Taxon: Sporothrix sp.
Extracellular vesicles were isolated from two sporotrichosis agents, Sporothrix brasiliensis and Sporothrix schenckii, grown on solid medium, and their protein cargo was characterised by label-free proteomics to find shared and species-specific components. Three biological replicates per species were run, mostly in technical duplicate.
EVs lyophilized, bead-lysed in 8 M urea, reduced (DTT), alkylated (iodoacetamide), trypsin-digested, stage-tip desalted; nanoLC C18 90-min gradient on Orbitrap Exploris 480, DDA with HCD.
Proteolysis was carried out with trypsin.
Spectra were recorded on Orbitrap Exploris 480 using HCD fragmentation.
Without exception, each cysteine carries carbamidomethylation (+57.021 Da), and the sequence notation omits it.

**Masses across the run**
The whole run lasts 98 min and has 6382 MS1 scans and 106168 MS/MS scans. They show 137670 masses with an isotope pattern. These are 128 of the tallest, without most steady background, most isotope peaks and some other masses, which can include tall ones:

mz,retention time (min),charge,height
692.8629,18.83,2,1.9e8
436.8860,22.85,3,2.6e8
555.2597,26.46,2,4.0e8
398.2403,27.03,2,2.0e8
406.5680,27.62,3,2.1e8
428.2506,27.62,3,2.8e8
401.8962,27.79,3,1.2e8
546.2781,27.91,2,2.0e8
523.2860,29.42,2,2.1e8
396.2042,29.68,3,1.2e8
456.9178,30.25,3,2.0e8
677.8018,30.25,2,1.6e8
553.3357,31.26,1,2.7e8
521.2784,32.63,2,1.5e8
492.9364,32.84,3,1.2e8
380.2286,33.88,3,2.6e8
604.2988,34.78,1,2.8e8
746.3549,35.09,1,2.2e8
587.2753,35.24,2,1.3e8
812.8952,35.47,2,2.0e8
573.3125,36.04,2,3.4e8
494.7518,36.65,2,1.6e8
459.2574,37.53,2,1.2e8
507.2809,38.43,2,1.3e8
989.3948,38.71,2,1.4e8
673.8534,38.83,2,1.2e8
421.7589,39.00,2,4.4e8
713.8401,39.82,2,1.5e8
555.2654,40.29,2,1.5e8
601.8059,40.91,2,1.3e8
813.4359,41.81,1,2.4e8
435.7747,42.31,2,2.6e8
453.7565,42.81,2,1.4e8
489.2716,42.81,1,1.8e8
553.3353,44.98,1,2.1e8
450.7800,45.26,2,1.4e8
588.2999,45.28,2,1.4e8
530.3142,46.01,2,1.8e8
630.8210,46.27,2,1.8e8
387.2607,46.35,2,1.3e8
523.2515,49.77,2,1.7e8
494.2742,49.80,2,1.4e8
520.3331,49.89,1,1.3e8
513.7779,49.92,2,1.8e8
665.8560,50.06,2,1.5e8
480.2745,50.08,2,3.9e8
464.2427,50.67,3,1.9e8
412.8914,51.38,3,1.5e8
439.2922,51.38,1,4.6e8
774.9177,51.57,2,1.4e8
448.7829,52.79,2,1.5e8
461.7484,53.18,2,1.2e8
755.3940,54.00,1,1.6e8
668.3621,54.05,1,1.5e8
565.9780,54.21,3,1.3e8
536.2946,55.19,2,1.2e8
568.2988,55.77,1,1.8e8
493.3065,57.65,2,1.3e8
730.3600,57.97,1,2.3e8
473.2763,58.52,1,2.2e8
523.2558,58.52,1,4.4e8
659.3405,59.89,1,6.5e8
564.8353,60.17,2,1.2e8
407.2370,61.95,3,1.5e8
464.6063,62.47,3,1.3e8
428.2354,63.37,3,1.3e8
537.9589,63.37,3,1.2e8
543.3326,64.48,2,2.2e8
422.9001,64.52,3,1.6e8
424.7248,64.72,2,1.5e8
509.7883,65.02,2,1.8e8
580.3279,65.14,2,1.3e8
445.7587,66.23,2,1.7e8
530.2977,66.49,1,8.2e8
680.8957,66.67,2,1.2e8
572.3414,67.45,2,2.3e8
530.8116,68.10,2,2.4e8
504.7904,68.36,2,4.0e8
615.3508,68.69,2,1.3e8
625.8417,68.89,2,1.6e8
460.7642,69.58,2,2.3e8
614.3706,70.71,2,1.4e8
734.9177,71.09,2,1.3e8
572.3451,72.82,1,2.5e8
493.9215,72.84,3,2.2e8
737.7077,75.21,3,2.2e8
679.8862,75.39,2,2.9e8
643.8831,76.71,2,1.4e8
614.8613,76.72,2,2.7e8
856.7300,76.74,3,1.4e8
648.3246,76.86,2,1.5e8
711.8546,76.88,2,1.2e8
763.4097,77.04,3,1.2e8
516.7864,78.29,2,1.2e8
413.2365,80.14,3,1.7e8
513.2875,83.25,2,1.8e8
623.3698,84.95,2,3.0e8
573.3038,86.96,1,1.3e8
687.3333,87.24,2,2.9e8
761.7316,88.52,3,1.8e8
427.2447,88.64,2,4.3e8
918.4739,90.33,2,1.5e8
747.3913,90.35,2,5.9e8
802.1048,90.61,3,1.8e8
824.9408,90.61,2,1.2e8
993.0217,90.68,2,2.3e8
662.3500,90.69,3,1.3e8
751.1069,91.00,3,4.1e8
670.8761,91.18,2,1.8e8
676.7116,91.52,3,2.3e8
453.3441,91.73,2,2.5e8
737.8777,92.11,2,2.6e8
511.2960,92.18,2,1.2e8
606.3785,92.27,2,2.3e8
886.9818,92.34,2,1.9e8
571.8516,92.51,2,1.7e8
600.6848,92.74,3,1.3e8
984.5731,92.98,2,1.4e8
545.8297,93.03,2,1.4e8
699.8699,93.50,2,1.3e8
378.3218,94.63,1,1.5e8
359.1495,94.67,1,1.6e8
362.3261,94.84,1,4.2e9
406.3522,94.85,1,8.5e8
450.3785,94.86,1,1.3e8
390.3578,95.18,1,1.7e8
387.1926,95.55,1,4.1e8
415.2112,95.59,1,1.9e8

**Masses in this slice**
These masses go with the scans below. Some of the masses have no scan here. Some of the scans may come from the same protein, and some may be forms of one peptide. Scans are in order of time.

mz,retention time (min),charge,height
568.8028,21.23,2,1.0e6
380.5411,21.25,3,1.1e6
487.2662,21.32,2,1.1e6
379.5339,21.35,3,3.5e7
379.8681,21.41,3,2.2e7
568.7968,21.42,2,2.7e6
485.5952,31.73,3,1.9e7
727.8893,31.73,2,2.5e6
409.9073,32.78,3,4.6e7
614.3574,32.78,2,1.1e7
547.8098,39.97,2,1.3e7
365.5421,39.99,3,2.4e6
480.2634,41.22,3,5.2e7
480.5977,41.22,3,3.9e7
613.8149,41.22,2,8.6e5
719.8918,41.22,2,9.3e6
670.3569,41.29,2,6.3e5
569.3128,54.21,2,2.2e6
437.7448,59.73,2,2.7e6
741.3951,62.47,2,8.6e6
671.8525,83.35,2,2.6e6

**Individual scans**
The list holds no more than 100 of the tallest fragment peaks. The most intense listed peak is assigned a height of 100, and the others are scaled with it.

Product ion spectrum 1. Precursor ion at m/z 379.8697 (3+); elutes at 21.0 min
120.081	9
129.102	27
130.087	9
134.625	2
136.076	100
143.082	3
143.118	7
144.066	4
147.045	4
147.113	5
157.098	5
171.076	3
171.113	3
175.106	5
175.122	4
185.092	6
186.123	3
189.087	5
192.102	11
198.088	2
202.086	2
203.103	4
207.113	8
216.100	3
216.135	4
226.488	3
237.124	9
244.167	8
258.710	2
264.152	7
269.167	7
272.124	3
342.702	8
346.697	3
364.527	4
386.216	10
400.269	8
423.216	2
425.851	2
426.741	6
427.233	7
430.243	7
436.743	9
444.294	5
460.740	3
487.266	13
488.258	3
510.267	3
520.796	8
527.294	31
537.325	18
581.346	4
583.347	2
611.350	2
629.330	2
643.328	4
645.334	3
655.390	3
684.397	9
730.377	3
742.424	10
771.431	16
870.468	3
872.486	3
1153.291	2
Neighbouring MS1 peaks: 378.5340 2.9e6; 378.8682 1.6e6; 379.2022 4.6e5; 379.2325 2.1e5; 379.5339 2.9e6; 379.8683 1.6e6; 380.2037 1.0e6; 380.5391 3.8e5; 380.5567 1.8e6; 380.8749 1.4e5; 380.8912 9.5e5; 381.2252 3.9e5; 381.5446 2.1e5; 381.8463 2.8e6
Annotated peaks: 120.081 immonium F | 129.102 y1-H2O+ | 130.087 y1-NH3+ | 136.076 immonium Y | 147.113 y1+ | 171.076 internal TS-H2O | 185.092 internal TT-H2O | 189.087 internal TS | 203.103 internal TT | 237.124 a2+ | 244.167 y2+ | 269.167 y4++ | 342.702 y5++ | 386.216 y6++ | 400.269 y3+ | 436.743 y7++ | 487.266 y8++ | 537.325 y4+ | 684.397 y5+ | 771.431 y6+ | 872.486 y7+
Likeliest peptide: YTTSFHRPK isolated at M+1, 99%
Source protein: 60S ribosomal protein L25 (RPL25, A0ABP0BVX9, Sporothrix eucalyptigena)

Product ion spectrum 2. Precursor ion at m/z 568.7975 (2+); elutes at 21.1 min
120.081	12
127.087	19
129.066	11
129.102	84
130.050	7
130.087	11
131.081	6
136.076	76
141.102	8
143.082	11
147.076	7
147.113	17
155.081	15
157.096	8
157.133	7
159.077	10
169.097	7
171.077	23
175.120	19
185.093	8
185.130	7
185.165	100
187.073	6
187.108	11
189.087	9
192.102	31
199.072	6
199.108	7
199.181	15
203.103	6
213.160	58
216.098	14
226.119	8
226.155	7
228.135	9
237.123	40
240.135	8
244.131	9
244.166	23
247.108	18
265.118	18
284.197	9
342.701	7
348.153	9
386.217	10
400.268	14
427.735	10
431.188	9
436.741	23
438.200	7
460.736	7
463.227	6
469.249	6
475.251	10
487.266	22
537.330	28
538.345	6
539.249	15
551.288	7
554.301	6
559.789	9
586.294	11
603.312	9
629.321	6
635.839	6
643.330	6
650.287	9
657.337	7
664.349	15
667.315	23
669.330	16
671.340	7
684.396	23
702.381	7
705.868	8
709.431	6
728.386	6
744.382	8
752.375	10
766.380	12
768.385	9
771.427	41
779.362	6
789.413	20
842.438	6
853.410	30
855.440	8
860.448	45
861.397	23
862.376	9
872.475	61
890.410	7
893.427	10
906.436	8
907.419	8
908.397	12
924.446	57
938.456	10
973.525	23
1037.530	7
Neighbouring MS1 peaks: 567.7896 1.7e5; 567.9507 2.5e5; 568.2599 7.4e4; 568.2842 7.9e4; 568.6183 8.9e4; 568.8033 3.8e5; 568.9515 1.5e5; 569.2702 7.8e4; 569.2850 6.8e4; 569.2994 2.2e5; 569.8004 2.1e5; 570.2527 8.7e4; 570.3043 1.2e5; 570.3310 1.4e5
Annotated peaks: 120.081 immonium F | 129.102 y1-H2O+ | 130.087 y1-NH3+ | 136.076 immonium Y | 147.113 y1+ | 226.155 y2-H2O+ | 237.123 a2+ | 244.166 y2+ | 247.108 b2-H2O+ | 265.118 b2+ | 342.701 y5++ | 348.153 b3-H2O+ | 386.217 y6++ | 400.268 y3+ | 427.735 y7-H2O++ | 436.741 y7++ | 487.266 y8++ | 537.330 y4+ | 559.789 p-H2O++ | 684.396 y5+ | 771.427 y6+ | 872.475 y7+ | 893.427 b7+ | 973.525 y8+
Likeliest peptide: YTTSFHRPK, 99%
Source protein: 60S ribosomal protein L25 (RPL25, A0ABP0BVX9, Sporothrix eucalyptigena)

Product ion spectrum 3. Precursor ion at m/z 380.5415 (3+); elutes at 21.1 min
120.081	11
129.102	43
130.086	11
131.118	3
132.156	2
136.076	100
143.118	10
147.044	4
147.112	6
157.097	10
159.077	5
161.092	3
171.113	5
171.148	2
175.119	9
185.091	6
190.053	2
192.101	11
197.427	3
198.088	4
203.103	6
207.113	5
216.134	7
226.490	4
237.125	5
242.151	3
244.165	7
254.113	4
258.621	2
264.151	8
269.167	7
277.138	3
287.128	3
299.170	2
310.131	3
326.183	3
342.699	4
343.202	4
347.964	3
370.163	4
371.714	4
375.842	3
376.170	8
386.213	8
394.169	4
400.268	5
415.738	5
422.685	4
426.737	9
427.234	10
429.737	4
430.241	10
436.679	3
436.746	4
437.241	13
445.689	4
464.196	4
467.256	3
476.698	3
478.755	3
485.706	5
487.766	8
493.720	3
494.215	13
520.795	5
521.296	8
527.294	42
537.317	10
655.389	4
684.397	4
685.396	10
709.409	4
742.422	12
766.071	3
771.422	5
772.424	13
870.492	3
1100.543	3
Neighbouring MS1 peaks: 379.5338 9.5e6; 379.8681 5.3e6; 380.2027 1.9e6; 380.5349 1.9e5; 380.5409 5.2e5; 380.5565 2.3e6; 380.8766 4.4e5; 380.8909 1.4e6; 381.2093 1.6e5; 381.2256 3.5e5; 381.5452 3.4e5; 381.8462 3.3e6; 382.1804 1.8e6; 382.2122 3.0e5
Annotated peaks: 120.081 immonium F | 129.102 y1-H2O+ | 130.086 y1-NH3+ | 136.076 immonium Y | 147.112 y1+ | 237.125 a2+ | 244.165 y2+ | 269.167 y4++ | 342.699 y5++ | 343.202 y5++ isotope | 386.213 y6++ | 400.268 y3+ | 436.746 y7++ | 478.755 y8-NH3++ | 537.317 y4+ | 684.397 y5+ | 685.396 y5+ isotope | 771.422 y6+ | 772.424 y6+ isotope
Likeliest peptide: YTTSFHRPK isolated at M+3, 90%
Source protein: 60S ribosomal protein L25 (RPL25, A0ABP0BVX9, Sporothrix eucalyptigena)

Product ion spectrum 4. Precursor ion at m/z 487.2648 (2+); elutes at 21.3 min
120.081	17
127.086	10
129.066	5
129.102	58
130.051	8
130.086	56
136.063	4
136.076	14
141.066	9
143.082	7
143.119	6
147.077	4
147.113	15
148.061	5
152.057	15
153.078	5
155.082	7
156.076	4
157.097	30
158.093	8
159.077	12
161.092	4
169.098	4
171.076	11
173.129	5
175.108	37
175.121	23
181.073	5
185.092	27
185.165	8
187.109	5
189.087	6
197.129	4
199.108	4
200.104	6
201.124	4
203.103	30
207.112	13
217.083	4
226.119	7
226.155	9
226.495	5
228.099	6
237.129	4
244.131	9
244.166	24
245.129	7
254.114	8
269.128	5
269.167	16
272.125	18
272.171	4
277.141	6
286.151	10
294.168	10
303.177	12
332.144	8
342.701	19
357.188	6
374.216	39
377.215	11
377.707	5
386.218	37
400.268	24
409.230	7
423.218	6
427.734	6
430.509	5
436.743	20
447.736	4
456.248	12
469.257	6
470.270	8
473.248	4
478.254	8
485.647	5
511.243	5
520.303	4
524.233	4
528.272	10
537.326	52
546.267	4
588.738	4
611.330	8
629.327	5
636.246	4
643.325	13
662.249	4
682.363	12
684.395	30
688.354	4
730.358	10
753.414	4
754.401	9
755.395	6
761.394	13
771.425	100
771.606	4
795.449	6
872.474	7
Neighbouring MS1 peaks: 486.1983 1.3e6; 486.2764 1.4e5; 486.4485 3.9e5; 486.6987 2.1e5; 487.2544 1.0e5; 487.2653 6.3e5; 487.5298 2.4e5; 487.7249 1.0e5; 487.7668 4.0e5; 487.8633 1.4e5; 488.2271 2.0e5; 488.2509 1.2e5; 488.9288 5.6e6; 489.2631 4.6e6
Relative to scan 2, this peptide measures about 163.07 Da lighter. Recurring here: that scan's y3+, y4+, y5+, y5++, y6+, y6++, y7+ and y7++. Moved by the same mass: scan 2's b7+ to 730.358 (b6+ here).
Annotated peaks: 120.081 immonium F | 129.102 y1-H2O+ | 130.086 y1-NH3+ | 147.113 y1+ | 161.092 internal TS-CO | 171.076 internal TS-H2O | 175.108 a2+ | 185.092 b2-H2O+ | 189.087 internal TS | 203.103 b2+ | 226.155 y2-H2O+ | 244.166 y2+ | 269.167 y4++ | 272.125 b3-H2O+ | 294.168 internal HR | 342.701 y5++ | 377.215 y6-H2O++ | 377.707 y6-NH3++ | 386.218 y6++ | 400.268 y3+ | 427.734 y7-H2O++ | 436.743 y7++ | 520.303 y4-NH3+ | 528.272 internal SFHR | 537.326 y4+ | 684.395 y5+ | 730.358 b6+ | 753.414 y6-H2O+ | 754.401 y6-NH3+ | 771.425 y6+ | 872.474 y7+
Likeliest peptide: TTSFHRPK, 99%
Source protein: 60S ribosomal protein L25 (RPL25, A0ABP0BVX9, Sporothrix eucalyptigena)

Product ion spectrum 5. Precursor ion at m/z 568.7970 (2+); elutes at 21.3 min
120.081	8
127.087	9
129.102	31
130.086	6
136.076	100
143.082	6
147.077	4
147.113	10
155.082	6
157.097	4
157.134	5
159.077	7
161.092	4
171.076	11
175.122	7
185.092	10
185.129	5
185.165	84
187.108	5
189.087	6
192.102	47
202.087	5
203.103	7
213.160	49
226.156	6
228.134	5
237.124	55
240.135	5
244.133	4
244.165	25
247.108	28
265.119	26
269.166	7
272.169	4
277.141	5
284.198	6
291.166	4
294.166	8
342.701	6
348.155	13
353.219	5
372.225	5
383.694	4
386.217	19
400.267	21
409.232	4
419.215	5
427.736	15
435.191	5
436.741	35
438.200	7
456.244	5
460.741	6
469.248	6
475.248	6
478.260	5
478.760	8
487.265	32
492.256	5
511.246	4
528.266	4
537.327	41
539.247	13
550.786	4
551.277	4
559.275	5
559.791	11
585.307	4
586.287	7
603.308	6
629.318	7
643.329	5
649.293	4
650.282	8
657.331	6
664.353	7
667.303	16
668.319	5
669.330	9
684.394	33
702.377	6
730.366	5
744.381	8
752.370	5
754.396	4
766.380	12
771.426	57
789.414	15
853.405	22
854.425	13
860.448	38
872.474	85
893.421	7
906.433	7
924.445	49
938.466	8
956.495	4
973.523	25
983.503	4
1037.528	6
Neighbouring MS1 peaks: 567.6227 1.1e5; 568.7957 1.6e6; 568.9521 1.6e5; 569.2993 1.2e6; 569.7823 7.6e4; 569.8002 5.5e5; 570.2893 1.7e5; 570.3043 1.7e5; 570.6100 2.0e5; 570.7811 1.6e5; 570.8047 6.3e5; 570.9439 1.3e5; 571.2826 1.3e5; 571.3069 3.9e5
The same precursor as scan 2 and at about the same time. Recurring here: that scan's y5+, y5++, y6+, y6++, y7+, y7++, y8+ and y8++.
Annotated peaks: 120.081 immonium F | 129.102 y1-H2O+ | 130.086 y1-NH3+ | 136.076 immonium Y | 147.113 y1+ | 161.092 internal TS-CO | 171.076 internal TS-H2O | 185.092 internal TT-H2O | 189.087 internal TS | 203.103 internal TT | 226.156 y2-H2O+ | 237.124 a2+ | 244.165 y2+ | 247.108 b2-H2O+ | 265.119 b2+ | 269.166 y4++ | 294.166 internal HR | 342.701 y5++ | 348.155 b3-H2O+ | 386.217 y6++ | 400.267 y3+ | 427.736 y7-H2O++ | 435.191 b4-H2O+ | 436.741 y7++ | 478.260 y8-H2O++ | 487.265 y8++ | 528.266 internal SFHR | 537.327 y4+ | 559.791 p-H2O++ | 684.394 y5+ | 754.396 y6-NH3+ | 771.426 y6+ | 872.474 y7+ | 893.421 b7+ | 956.495 y8-NH3+ | 973.523 y8+
Likeliest peptide: YTTSFHRPK, 99%
Source protein: 60S ribosomal protein L25 (RPL25, A0ABP0BVX9, Sporothrix eucalyptigena)

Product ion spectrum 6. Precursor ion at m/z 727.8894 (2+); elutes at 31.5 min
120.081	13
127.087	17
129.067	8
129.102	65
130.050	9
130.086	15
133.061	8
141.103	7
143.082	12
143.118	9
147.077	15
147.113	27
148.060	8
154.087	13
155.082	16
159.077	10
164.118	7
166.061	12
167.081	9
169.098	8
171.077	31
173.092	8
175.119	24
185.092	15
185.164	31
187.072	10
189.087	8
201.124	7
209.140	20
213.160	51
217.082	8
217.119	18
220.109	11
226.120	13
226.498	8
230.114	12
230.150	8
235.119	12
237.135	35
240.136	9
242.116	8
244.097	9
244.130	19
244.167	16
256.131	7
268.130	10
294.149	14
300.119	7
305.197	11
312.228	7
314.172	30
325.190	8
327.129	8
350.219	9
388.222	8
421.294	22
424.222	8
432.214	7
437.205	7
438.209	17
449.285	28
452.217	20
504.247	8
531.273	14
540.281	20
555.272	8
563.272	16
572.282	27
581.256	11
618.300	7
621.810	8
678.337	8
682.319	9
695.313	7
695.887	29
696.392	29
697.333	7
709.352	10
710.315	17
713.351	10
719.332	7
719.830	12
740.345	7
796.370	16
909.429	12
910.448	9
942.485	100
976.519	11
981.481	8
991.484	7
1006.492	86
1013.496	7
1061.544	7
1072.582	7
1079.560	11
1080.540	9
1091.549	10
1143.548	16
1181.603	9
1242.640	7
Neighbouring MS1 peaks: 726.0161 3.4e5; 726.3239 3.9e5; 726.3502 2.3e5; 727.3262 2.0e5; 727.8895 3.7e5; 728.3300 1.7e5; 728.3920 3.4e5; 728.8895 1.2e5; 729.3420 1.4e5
Annotated peaks: 129.102 y1-H2O+ | 130.086 y1-NH3+ | 147.113 y1+ | 185.164 a2+ | 213.160 b2+ | 230.150 y2-CH4SO+ | 294.149 y2+ | 312.228 b3+ | 350.219 internal IVH | 388.222 y4-CH4SO+ | 421.294 a4+ | 449.285 b4+ | 452.217 y4+ | 540.281 y10-CH4SO++ | 563.272 y10-H2O++ | 572.282 y10++ | 581.256 y5+ | 621.810 y11++ | 695.887 p-CH4SO++ | 696.392 p-CH4SO++ isotope | 909.429 y8+ | 942.485 y9-CH4SO+ | 1006.492 y9+ | 1072.582 b10-H2O+ | 1143.548 y10+
Likeliest peptide: VIVHPLNTESAM[Oxidation]K, 99%
Source protein: 60S ribosomal protein L25 (RPL25, A0ABP0BVX9, Sporothrix eucalyptigena)

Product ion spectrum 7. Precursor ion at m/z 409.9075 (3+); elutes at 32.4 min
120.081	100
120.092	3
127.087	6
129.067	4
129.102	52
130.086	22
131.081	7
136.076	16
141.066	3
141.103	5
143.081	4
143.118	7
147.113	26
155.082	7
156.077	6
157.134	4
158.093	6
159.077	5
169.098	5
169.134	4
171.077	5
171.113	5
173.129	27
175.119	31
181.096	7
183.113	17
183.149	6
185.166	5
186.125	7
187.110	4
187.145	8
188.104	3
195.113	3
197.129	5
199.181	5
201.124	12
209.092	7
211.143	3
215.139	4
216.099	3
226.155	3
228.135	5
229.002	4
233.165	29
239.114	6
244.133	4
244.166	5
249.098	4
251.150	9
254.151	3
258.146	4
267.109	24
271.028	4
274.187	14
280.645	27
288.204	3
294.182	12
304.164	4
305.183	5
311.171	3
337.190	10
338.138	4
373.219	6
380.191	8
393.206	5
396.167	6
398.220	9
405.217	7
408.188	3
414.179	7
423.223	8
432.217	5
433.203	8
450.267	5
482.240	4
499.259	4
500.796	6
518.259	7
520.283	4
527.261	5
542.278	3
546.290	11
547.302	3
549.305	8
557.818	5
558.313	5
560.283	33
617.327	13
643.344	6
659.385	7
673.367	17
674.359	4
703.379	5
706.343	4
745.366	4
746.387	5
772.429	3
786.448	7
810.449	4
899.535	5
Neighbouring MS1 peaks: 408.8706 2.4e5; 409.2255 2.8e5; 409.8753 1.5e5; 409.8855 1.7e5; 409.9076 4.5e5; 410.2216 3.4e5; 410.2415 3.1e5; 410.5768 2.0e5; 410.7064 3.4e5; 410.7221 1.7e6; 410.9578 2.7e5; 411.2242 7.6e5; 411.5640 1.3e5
Annotated peaks: 129.102 y1-H2O+ | 130.086 y1-NH3+ | 147.113 y1+ | 228.135 b2+ | 305.183 y3+ | 311.171 b3-H2O+ | 337.190 y6++ | 450.267 y8++ | 499.259 y5-H2O+ | 500.796 y9++ | 549.305 y10-NH3++ | 557.818 y10++ | 673.367 y6+ | 786.448 y7+ | 899.535 y8+
Likeliest peptide: INTLIRPDGTK, 90%
Source protein: 60S ribosomal protein L25 (RPL25, A0ABP0BVX9, Sporothrix eucalyptigena)

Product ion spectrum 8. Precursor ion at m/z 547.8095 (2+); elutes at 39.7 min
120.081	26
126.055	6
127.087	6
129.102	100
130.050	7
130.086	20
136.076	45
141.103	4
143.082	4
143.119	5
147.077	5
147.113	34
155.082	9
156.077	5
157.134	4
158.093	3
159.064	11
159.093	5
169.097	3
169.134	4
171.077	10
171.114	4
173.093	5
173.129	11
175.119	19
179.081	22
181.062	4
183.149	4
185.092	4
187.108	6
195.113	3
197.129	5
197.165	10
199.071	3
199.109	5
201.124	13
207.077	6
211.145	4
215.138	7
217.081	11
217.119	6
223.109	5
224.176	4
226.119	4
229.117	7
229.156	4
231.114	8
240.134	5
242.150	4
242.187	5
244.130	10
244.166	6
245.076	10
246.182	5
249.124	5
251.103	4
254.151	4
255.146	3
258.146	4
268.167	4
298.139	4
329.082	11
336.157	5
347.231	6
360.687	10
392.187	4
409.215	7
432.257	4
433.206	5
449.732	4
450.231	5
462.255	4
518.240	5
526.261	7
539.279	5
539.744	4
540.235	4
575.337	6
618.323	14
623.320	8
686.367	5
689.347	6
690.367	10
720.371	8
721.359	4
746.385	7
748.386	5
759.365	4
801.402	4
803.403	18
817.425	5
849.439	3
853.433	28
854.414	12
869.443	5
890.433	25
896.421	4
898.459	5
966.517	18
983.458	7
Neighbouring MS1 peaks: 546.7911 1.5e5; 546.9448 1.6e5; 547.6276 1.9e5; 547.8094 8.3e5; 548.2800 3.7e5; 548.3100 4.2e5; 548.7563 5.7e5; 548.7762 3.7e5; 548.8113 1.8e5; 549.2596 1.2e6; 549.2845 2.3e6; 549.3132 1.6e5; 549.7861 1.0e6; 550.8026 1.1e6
Annotated peaks: 129.102 y1-H2O+ | 130.086 y1-NH3+ | 136.076 immonium Y | 147.113 y1+ | 224.176 b2-H2O+ | 229.156 y2-NH3+ | 242.187 b2+ | 246.182 y2+ | 347.231 y3+ | 462.255 y4+ | 575.337 y5+ | 690.367 y6+ | 748.386 b6+ | 849.439 b7+ | 853.433 y7+ | 966.517 y8+
Likeliest peptide: KLYDIDTVK, 99%
Source protein: 60S ribosomal protein L25 (RPL25, A0ABP0BVX9, Sporothrix eucalyptigena)

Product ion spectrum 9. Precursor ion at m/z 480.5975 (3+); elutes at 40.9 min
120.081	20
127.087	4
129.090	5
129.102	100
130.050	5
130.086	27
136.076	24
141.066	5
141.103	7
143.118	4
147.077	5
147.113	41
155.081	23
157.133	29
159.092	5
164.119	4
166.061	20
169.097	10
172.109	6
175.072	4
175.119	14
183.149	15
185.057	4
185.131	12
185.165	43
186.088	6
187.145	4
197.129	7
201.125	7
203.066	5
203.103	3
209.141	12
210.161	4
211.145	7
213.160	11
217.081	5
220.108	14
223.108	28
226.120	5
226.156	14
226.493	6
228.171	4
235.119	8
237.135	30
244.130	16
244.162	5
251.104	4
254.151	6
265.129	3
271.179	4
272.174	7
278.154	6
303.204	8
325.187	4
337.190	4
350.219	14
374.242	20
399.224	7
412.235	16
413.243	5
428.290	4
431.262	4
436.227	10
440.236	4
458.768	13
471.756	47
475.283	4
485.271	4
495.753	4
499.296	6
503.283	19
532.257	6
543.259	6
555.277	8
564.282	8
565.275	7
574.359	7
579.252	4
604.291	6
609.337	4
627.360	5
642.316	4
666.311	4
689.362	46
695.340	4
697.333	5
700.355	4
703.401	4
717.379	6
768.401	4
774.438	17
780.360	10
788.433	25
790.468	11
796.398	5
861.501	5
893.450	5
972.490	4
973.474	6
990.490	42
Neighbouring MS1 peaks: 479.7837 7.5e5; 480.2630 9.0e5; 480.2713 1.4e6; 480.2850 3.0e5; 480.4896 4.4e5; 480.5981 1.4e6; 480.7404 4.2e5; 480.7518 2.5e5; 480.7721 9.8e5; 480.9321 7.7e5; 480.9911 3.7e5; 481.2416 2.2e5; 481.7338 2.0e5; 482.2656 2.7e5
Annotated peaks: 129.102 y1-H2O+ | 130.086 y1-NH3+ | 147.113 y1+ | 185.165 a2+ | 213.160 b2+ | 278.154 y2+ | 325.187 internal PLN | 350.219 internal IVH | 436.227 y4+ | 495.753 y9++ | 555.277 y10-H2O++ | 564.282 y10++ | 565.275 y5+ | 642.316 internal PLNTES | 666.311 y6+ | 780.360 y7+ | 893.450 y8+ | 972.490 y9-H2O+ | 973.474 y9-NH3+ | 990.490 y9+
Likeliest peptide: VIVHPLNTESAMK isolated at M+1, 99%
Source protein: 60S ribosomal protein L25 (RPL25, A0ABP0BVX9, Sporothrix eucalyptigena)

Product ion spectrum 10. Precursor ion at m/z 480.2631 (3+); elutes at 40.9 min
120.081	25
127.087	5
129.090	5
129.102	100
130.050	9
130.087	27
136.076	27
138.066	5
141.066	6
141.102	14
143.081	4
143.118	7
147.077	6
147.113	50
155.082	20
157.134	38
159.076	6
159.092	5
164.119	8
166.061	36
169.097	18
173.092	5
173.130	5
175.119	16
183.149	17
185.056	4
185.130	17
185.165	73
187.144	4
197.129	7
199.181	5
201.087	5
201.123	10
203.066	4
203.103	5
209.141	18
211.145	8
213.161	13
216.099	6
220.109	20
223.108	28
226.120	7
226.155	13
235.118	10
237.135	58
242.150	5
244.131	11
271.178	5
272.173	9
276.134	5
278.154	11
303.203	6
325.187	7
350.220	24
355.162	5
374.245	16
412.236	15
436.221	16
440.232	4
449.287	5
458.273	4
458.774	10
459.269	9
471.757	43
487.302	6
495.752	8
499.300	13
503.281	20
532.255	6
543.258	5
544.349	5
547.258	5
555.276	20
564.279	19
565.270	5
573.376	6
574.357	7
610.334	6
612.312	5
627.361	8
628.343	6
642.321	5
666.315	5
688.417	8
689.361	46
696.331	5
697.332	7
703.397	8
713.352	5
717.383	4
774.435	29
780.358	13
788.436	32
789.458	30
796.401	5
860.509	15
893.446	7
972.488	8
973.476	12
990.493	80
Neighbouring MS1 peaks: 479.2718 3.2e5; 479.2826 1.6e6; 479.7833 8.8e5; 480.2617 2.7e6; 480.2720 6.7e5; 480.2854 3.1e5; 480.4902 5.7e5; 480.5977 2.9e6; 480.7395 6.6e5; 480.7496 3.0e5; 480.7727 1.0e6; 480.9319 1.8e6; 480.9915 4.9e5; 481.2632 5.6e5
Against scan 6, the neutral mass is about 16.00 Da lighter. Recurring here: that scan's b2+, b4+ and y1+. Shifted by that mass: that scan's y2+ to 278.154, y4+ to 436.221, y5+ to 565.270, y8+ to 893.446, y9+ to 990.493.
Annotated peaks: 129.102 y1-H2O+ | 130.087 y1-NH3+ | 147.113 y1+ | 185.165 a2+ | 213.161 b2+ | 278.154 y2+ | 325.187 internal PLN | 350.220 internal IVH | 436.221 y4+ | 449.287 b4+ | 495.752 y9++ | 547.258 y5-H2O+ | 555.276 y10-H2O++ | 564.279 y10++ | 565.270 y5+ | 666.315 y6+ | 780.358 y7+ | 893.446 y8+ | 972.488 y9-H2O+ | 973.476 y9-NH3+ | 990.493 y9+
Likeliest peptide: VIVHPLNTESAMK, 99%
Source protein: 60S ribosomal protein L25 (RPL25, A0ABP0BVX9, Sporothrix eucalyptigena)

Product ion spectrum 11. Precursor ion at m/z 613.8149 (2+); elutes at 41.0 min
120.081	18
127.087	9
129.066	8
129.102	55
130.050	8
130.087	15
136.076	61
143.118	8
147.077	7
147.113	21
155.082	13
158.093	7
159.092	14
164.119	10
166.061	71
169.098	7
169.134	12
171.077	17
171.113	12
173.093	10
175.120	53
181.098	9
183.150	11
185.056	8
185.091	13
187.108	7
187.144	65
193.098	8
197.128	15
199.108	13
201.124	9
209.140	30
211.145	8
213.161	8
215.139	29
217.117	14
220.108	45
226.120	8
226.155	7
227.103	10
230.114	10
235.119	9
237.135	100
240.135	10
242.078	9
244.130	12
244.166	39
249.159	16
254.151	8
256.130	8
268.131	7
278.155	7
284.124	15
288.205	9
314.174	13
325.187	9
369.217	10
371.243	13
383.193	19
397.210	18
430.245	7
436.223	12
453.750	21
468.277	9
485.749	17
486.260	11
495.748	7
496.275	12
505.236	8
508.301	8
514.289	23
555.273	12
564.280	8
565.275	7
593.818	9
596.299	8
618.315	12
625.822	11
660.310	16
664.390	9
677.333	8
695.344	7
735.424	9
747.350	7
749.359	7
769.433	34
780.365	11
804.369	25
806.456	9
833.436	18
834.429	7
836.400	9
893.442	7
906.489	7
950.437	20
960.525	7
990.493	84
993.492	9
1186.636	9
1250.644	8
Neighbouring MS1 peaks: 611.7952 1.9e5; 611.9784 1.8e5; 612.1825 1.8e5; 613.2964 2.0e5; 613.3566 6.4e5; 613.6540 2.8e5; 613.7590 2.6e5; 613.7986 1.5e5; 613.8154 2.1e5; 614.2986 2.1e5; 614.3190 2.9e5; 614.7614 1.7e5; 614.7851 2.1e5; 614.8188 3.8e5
Against scan 10, the neutral mass is about 212.15 Da lighter. The two peak together, so the shorter may have broken off the longer in the ion source. The peaks in common include that scan's y1+, y2+, y4+, y8+, y9+, y9++ and y10++. Moved by the same mass: scan 10's b4+ to 237.135 (b2+ here).
Annotated peaks: 129.102 y1-H2O+ | 130.087 y1-NH3+ | 147.113 y1+ | 209.140 a2+ | 237.135 b2+ | 278.155 y2+ | 436.223 y4+ | 495.748 y9++ | 555.273 y10-H2O++ | 564.280 y10++ | 893.442 y8+ | 990.493 y9+
Likeliest peptide: VHPLNTESAMK, 99%
Source protein: 60S ribosomal protein L25 (RPL25, A0ABP0BVX9, Sporothrix eucalyptigena)

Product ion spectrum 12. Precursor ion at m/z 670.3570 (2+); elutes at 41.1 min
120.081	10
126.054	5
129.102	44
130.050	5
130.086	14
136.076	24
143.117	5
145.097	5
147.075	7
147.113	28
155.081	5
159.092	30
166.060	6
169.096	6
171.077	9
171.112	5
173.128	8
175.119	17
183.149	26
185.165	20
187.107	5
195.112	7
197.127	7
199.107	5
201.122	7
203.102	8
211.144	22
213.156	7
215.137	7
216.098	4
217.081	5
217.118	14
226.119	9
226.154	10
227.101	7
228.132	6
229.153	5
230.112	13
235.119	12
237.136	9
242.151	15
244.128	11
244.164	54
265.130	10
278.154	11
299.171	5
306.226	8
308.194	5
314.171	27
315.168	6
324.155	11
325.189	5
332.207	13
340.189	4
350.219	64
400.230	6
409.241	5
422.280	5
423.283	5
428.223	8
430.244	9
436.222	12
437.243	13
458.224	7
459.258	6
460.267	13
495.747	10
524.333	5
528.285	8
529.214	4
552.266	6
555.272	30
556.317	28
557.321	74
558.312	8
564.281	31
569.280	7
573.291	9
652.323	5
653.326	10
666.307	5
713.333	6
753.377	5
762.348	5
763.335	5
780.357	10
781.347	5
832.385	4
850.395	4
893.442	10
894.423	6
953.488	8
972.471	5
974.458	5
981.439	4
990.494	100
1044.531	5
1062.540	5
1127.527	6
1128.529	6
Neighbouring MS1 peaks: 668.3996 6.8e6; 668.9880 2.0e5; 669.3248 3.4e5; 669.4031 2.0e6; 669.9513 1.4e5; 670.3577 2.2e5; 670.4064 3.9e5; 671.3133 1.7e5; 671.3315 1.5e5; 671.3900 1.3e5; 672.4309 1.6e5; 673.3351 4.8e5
Against scan 10, the neutral mass is about 99.07 Da lighter. Shared peaks include that scan's y2+, y4+, y6+, y7+, y8+, y9+, y9++ and y10++. Moved by the same mass: that scan's b4+ to 350.219 (b3+ here).
Annotated peaks: 129.102 y1-H2O+ | 130.086 y1-NH3+ | 147.113 y1+ | 185.165 a2+ | 278.154 y2+ | 325.189 internal PLN | 332.207 b3-H2O+ | 350.219 b3+ | 436.222 y4+ | 458.224 internal LNTE | 495.747 y9++ | 555.272 y10-H2O++ | 564.281 y10++ | 666.307 y6+ | 762.348 y7-H2O+ | 763.335 y7-NH3+ | 780.357 y7+ | 893.442 y8+ | 990.494 y9+
Likeliest peptide: IVHPLNTESAMK, 99%
Source protein: 60S ribosomal protein L25 (RPL25, A0ABP0BVX9, Sporothrix eucalyptigena)

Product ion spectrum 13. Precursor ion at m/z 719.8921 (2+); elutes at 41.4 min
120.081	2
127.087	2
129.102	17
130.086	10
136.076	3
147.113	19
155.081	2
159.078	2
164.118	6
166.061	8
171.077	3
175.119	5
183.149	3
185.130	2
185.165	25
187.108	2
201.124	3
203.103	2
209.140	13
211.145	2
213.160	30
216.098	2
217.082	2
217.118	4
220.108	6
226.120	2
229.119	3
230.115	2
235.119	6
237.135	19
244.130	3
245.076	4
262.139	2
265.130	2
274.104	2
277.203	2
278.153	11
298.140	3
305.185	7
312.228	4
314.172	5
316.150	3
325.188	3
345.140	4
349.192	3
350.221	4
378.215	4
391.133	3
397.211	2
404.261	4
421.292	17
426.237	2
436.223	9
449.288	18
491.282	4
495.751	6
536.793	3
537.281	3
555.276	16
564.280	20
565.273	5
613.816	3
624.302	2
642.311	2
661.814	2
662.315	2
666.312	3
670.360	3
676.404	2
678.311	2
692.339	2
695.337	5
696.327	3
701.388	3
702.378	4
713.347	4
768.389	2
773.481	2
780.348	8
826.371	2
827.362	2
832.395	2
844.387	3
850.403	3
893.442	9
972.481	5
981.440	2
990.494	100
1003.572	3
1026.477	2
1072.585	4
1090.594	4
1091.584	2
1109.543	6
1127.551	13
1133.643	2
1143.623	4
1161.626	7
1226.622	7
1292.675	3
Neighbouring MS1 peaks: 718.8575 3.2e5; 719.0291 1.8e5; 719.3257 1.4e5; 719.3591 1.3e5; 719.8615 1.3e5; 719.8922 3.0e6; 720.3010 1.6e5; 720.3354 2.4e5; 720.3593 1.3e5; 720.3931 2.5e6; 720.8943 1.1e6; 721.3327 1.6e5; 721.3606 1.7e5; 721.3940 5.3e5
The same neutral mass as scan 10, in a different charge state. Shared peaks include scan 10's y4+, y5+, y6+, y7+, y8+, y9+, y9++ and y10++.
Annotated peaks: 129.102 y1-H2O+ | 130.086 y1-NH3+ | 147.113 y1+ | 159.078 internal SA | 183.149 internal PL-CO | 185.165 a2+ | 209.140 internal VH-CO | 211.145 internal PL | 213.160 b2+ | 216.098 internal NT | 217.082 internal ES | 235.119 internal HP | 237.135 internal VH | 278.153 y2+ | 312.228 b3+ | 325.188 internal PLN | 345.140 internal NTE | 349.192 y3+ | 350.221 internal IVH | 421.292 a4+ | 426.237 internal PLNT | 436.223 y4+ | 449.288 b4+ | 495.751 y9++ | 536.793 b10-H2O++ | 537.281 b10-NH3++ | 555.276 y10-H2O++ | 564.280 y10++ | 565.273 y5+ | 613.816 y11++ | 642.311 internal PLNTES | 666.312 y6+ | 670.360 y12++ | 780.348 y7+ | 893.442 y8+ | 972.481 y9-H2O+ | 990.494 y9+ | 1003.572 b9+ | 1072.585 b10-H2O+ | 1090.594 b10+ | 1109.543 y10-H2O+ | 1127.551 y10+ | 1143.623 b11-H2O+ | 1161.626 b11+ | 1226.622 y11+ | 1292.675 b12+
Likeliest peptide: VIVHPLNTESAMK, 99%
Source protein: 60S ribosomal protein L25 (RPL25, A0ABP0BVX9, Sporothrix eucalyptigena)

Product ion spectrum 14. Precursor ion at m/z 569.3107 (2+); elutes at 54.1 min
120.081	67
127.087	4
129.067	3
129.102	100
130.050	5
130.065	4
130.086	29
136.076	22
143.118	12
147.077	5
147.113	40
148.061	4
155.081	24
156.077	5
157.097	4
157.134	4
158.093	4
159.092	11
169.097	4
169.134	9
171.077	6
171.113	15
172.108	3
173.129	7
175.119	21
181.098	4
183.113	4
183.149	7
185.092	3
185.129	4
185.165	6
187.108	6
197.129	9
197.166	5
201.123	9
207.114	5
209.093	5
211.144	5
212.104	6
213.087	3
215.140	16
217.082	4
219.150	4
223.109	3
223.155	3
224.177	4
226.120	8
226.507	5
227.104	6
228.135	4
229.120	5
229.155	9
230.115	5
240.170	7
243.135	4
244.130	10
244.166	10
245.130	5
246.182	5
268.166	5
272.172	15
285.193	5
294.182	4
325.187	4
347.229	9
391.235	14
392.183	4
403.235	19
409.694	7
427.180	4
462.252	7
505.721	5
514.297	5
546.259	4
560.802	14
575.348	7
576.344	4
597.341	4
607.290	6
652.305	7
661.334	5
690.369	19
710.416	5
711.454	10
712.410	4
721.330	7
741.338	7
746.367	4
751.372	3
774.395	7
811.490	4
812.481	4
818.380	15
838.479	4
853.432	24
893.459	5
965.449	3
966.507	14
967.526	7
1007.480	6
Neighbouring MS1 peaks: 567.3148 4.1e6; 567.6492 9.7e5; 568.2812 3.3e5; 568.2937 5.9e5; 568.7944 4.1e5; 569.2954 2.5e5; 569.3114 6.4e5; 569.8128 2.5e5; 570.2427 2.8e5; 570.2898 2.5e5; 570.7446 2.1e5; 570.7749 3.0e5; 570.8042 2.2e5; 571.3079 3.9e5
Compared with scan 8, the neutral mass is about 43.00 Da heavier. Shared peaks include that scan's y1+, y2+, y3+, y4+, y5+, y6+, y7+ and y8+. Moved by the same mass: that scan's b2+ to 285.193.
Annotated peaks: 129.102 y1-H2O+ | 130.086 y1-NH3+ | 136.076 immonium Y | 147.113 y1+ | 172.108 b1+ | 229.155 y2-NH3+ | 246.182 y2+ | 268.166 b2-NH3+ | 285.193 b2+ | 347.229 y3+ | 392.183 internal LYD | 462.252 y4+ | 546.259 b4-NH3+ | 560.802 p-NH3++ | 575.348 y5+ | 690.369 y6+ | 853.432 y7+ | 966.507 y8+
Likeliest peptide: [Carbamyl]-KLYDIDTVK, 85%; anything else, 15%
Source protein: 60S ribosomal protein L25 (RPL25, A0ABP0BVX9, Sporothrix eucalyptigena)

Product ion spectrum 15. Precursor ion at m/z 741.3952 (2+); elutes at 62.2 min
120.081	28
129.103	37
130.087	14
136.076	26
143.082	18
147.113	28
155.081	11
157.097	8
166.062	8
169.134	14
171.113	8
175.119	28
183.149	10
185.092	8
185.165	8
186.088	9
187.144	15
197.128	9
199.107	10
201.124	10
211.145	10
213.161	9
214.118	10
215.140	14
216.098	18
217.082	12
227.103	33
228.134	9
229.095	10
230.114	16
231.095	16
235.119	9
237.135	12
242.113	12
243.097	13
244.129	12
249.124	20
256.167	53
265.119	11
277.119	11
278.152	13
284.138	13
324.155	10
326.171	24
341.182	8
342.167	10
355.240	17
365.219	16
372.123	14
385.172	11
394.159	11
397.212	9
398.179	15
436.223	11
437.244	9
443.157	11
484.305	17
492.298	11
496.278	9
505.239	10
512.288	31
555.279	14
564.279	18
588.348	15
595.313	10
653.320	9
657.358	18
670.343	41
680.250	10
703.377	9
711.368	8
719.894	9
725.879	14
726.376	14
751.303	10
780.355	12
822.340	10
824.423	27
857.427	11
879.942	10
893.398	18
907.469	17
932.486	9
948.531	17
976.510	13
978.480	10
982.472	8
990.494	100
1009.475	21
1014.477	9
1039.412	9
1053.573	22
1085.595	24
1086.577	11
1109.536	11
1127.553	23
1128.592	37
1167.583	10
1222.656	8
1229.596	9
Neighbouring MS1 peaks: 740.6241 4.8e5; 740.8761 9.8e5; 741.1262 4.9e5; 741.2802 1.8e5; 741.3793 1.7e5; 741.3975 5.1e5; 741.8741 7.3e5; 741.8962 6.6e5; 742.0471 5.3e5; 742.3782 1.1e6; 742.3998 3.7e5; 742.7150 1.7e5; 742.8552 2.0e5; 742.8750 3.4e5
Against scan 13, this peptide measures about 43.01 Da heavier. The peaks in common include scan 13's y1+, y2+, y4+, y7+, y9+, y10+ and y10++. Shifted by that mass: that scan's b2+ to 256.167, b4+ to 492.298.
Annotated peaks: 129.103 y1-H2O+ | 130.087 y1-NH3+ | 143.082 b1+ | 147.113 y1+ | 256.167 b2+ | 278.152 y2+ | 436.223 y4+ | 492.298 b4+ | 555.279 y10-H2O++ | 564.279 y10++ | 780.355 y7+ | 990.494 y9+ | 1109.536 y10-H2O+ | 1127.553 y10+
Likeliest peptide: [Carbamyl]-VIVHPLNTESAMK, 90%
Source protein: 60S ribosomal protein L25 (RPL25, A0ABP0BVX9, Sporothrix eucalyptigena)

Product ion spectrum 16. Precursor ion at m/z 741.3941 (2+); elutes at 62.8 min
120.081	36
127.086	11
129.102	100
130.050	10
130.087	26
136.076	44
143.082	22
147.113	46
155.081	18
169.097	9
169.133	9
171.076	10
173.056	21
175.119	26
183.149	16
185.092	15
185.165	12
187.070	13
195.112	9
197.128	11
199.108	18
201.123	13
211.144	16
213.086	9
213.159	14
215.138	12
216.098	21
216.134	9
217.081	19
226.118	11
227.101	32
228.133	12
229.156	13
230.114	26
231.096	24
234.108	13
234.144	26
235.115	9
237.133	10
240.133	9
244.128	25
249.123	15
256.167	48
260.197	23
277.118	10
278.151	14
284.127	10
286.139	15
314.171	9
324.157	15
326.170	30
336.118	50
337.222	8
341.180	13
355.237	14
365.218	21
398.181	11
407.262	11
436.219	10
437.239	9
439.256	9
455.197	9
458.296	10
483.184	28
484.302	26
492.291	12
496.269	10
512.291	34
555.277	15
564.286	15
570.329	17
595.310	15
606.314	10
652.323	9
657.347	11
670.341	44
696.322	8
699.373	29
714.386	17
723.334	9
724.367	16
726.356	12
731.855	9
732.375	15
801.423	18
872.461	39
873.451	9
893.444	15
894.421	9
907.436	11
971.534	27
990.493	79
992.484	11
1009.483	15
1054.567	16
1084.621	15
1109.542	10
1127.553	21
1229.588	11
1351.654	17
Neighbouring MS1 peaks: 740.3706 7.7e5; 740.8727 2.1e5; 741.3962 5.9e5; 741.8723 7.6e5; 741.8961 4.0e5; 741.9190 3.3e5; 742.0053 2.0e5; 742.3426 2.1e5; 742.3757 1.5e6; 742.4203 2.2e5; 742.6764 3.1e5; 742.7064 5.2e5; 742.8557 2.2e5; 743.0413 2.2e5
The same precursor as scan 15. Recurring here: that scan's b2+, b4+, y1+, y2+, y4+, y9+, y10+ and y10++.
Annotated peaks: 129.102 y1-H2O+ | 130.087 y1-NH3+ | 143.082 b1+ | 147.113 y1+ | 256.167 b2+ | 278.151 y2+ | 337.222 b3-H2O+ | 355.237 b3+ | 436.219 y4+ | 492.291 b4+ | 555.277 y10-H2O++ | 564.286 y10++ | 732.375 p-H2O++ | 893.444 y8+ | 990.493 y9+ | 1109.542 y10-H2O+ | 1127.553 y10+
Likeliest peptide: [Carbamyl]-VIVHPLNTESAMK, 90%
Source protein: 60S ribosomal protein L25 (RPL25, A0ABP0BVX9, Sporothrix eucalyptigena)

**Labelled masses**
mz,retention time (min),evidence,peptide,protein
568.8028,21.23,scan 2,YTTSFHRPK,RPL25
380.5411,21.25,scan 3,YTTSFHRPK isolated at M+3,RPL25
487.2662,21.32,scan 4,TTSFHRPK,RPL25
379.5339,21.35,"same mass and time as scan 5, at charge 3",YTTSFHRPK,RPL25
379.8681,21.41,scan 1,YTTSFHRPK isolated at M+1,RPL25
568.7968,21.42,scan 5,YTTSFHRPK,RPL25
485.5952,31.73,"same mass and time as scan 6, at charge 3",VIVHPLNTESAM[Oxidation]K,RPL25
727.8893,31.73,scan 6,VIVHPLNTESAM[Oxidation]K,RPL25
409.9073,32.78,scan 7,INTLIRPDGTK,RPL25
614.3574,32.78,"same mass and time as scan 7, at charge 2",INTLIRPDGTK,RPL25
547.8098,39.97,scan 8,KLYDIDTVK,RPL25
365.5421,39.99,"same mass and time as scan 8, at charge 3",KLYDIDTVK,RPL25
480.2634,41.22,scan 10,VIVHPLNTESAMK,RPL25
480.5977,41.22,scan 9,VIVHPLNTESAMK isolated at M+1,RPL25
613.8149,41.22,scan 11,VHPLNTESAMK,RPL25
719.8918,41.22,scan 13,VIVHPLNTESAMK,RPL25
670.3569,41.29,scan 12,IVHPLNTESAMK,RPL25
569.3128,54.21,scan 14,[Carbamyl]-KLYDIDTVK,RPL25
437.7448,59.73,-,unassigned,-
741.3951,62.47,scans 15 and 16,[Carbamyl]-VIVHPLNTESAMK,RPL25
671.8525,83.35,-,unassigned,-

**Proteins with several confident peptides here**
- Scans 1, 2, 3, 4, 5, 6, 7, 8, 9, 10, 11, 12, 13, 14, 15 and 16: 7 peptides of 60S ribosomal protein L25 (RPL25, A0ABP0BVX9, Sporothrix eucalyptigena). These scans cover residues 36-44, 70-82 and 109-128 of its 151 residues.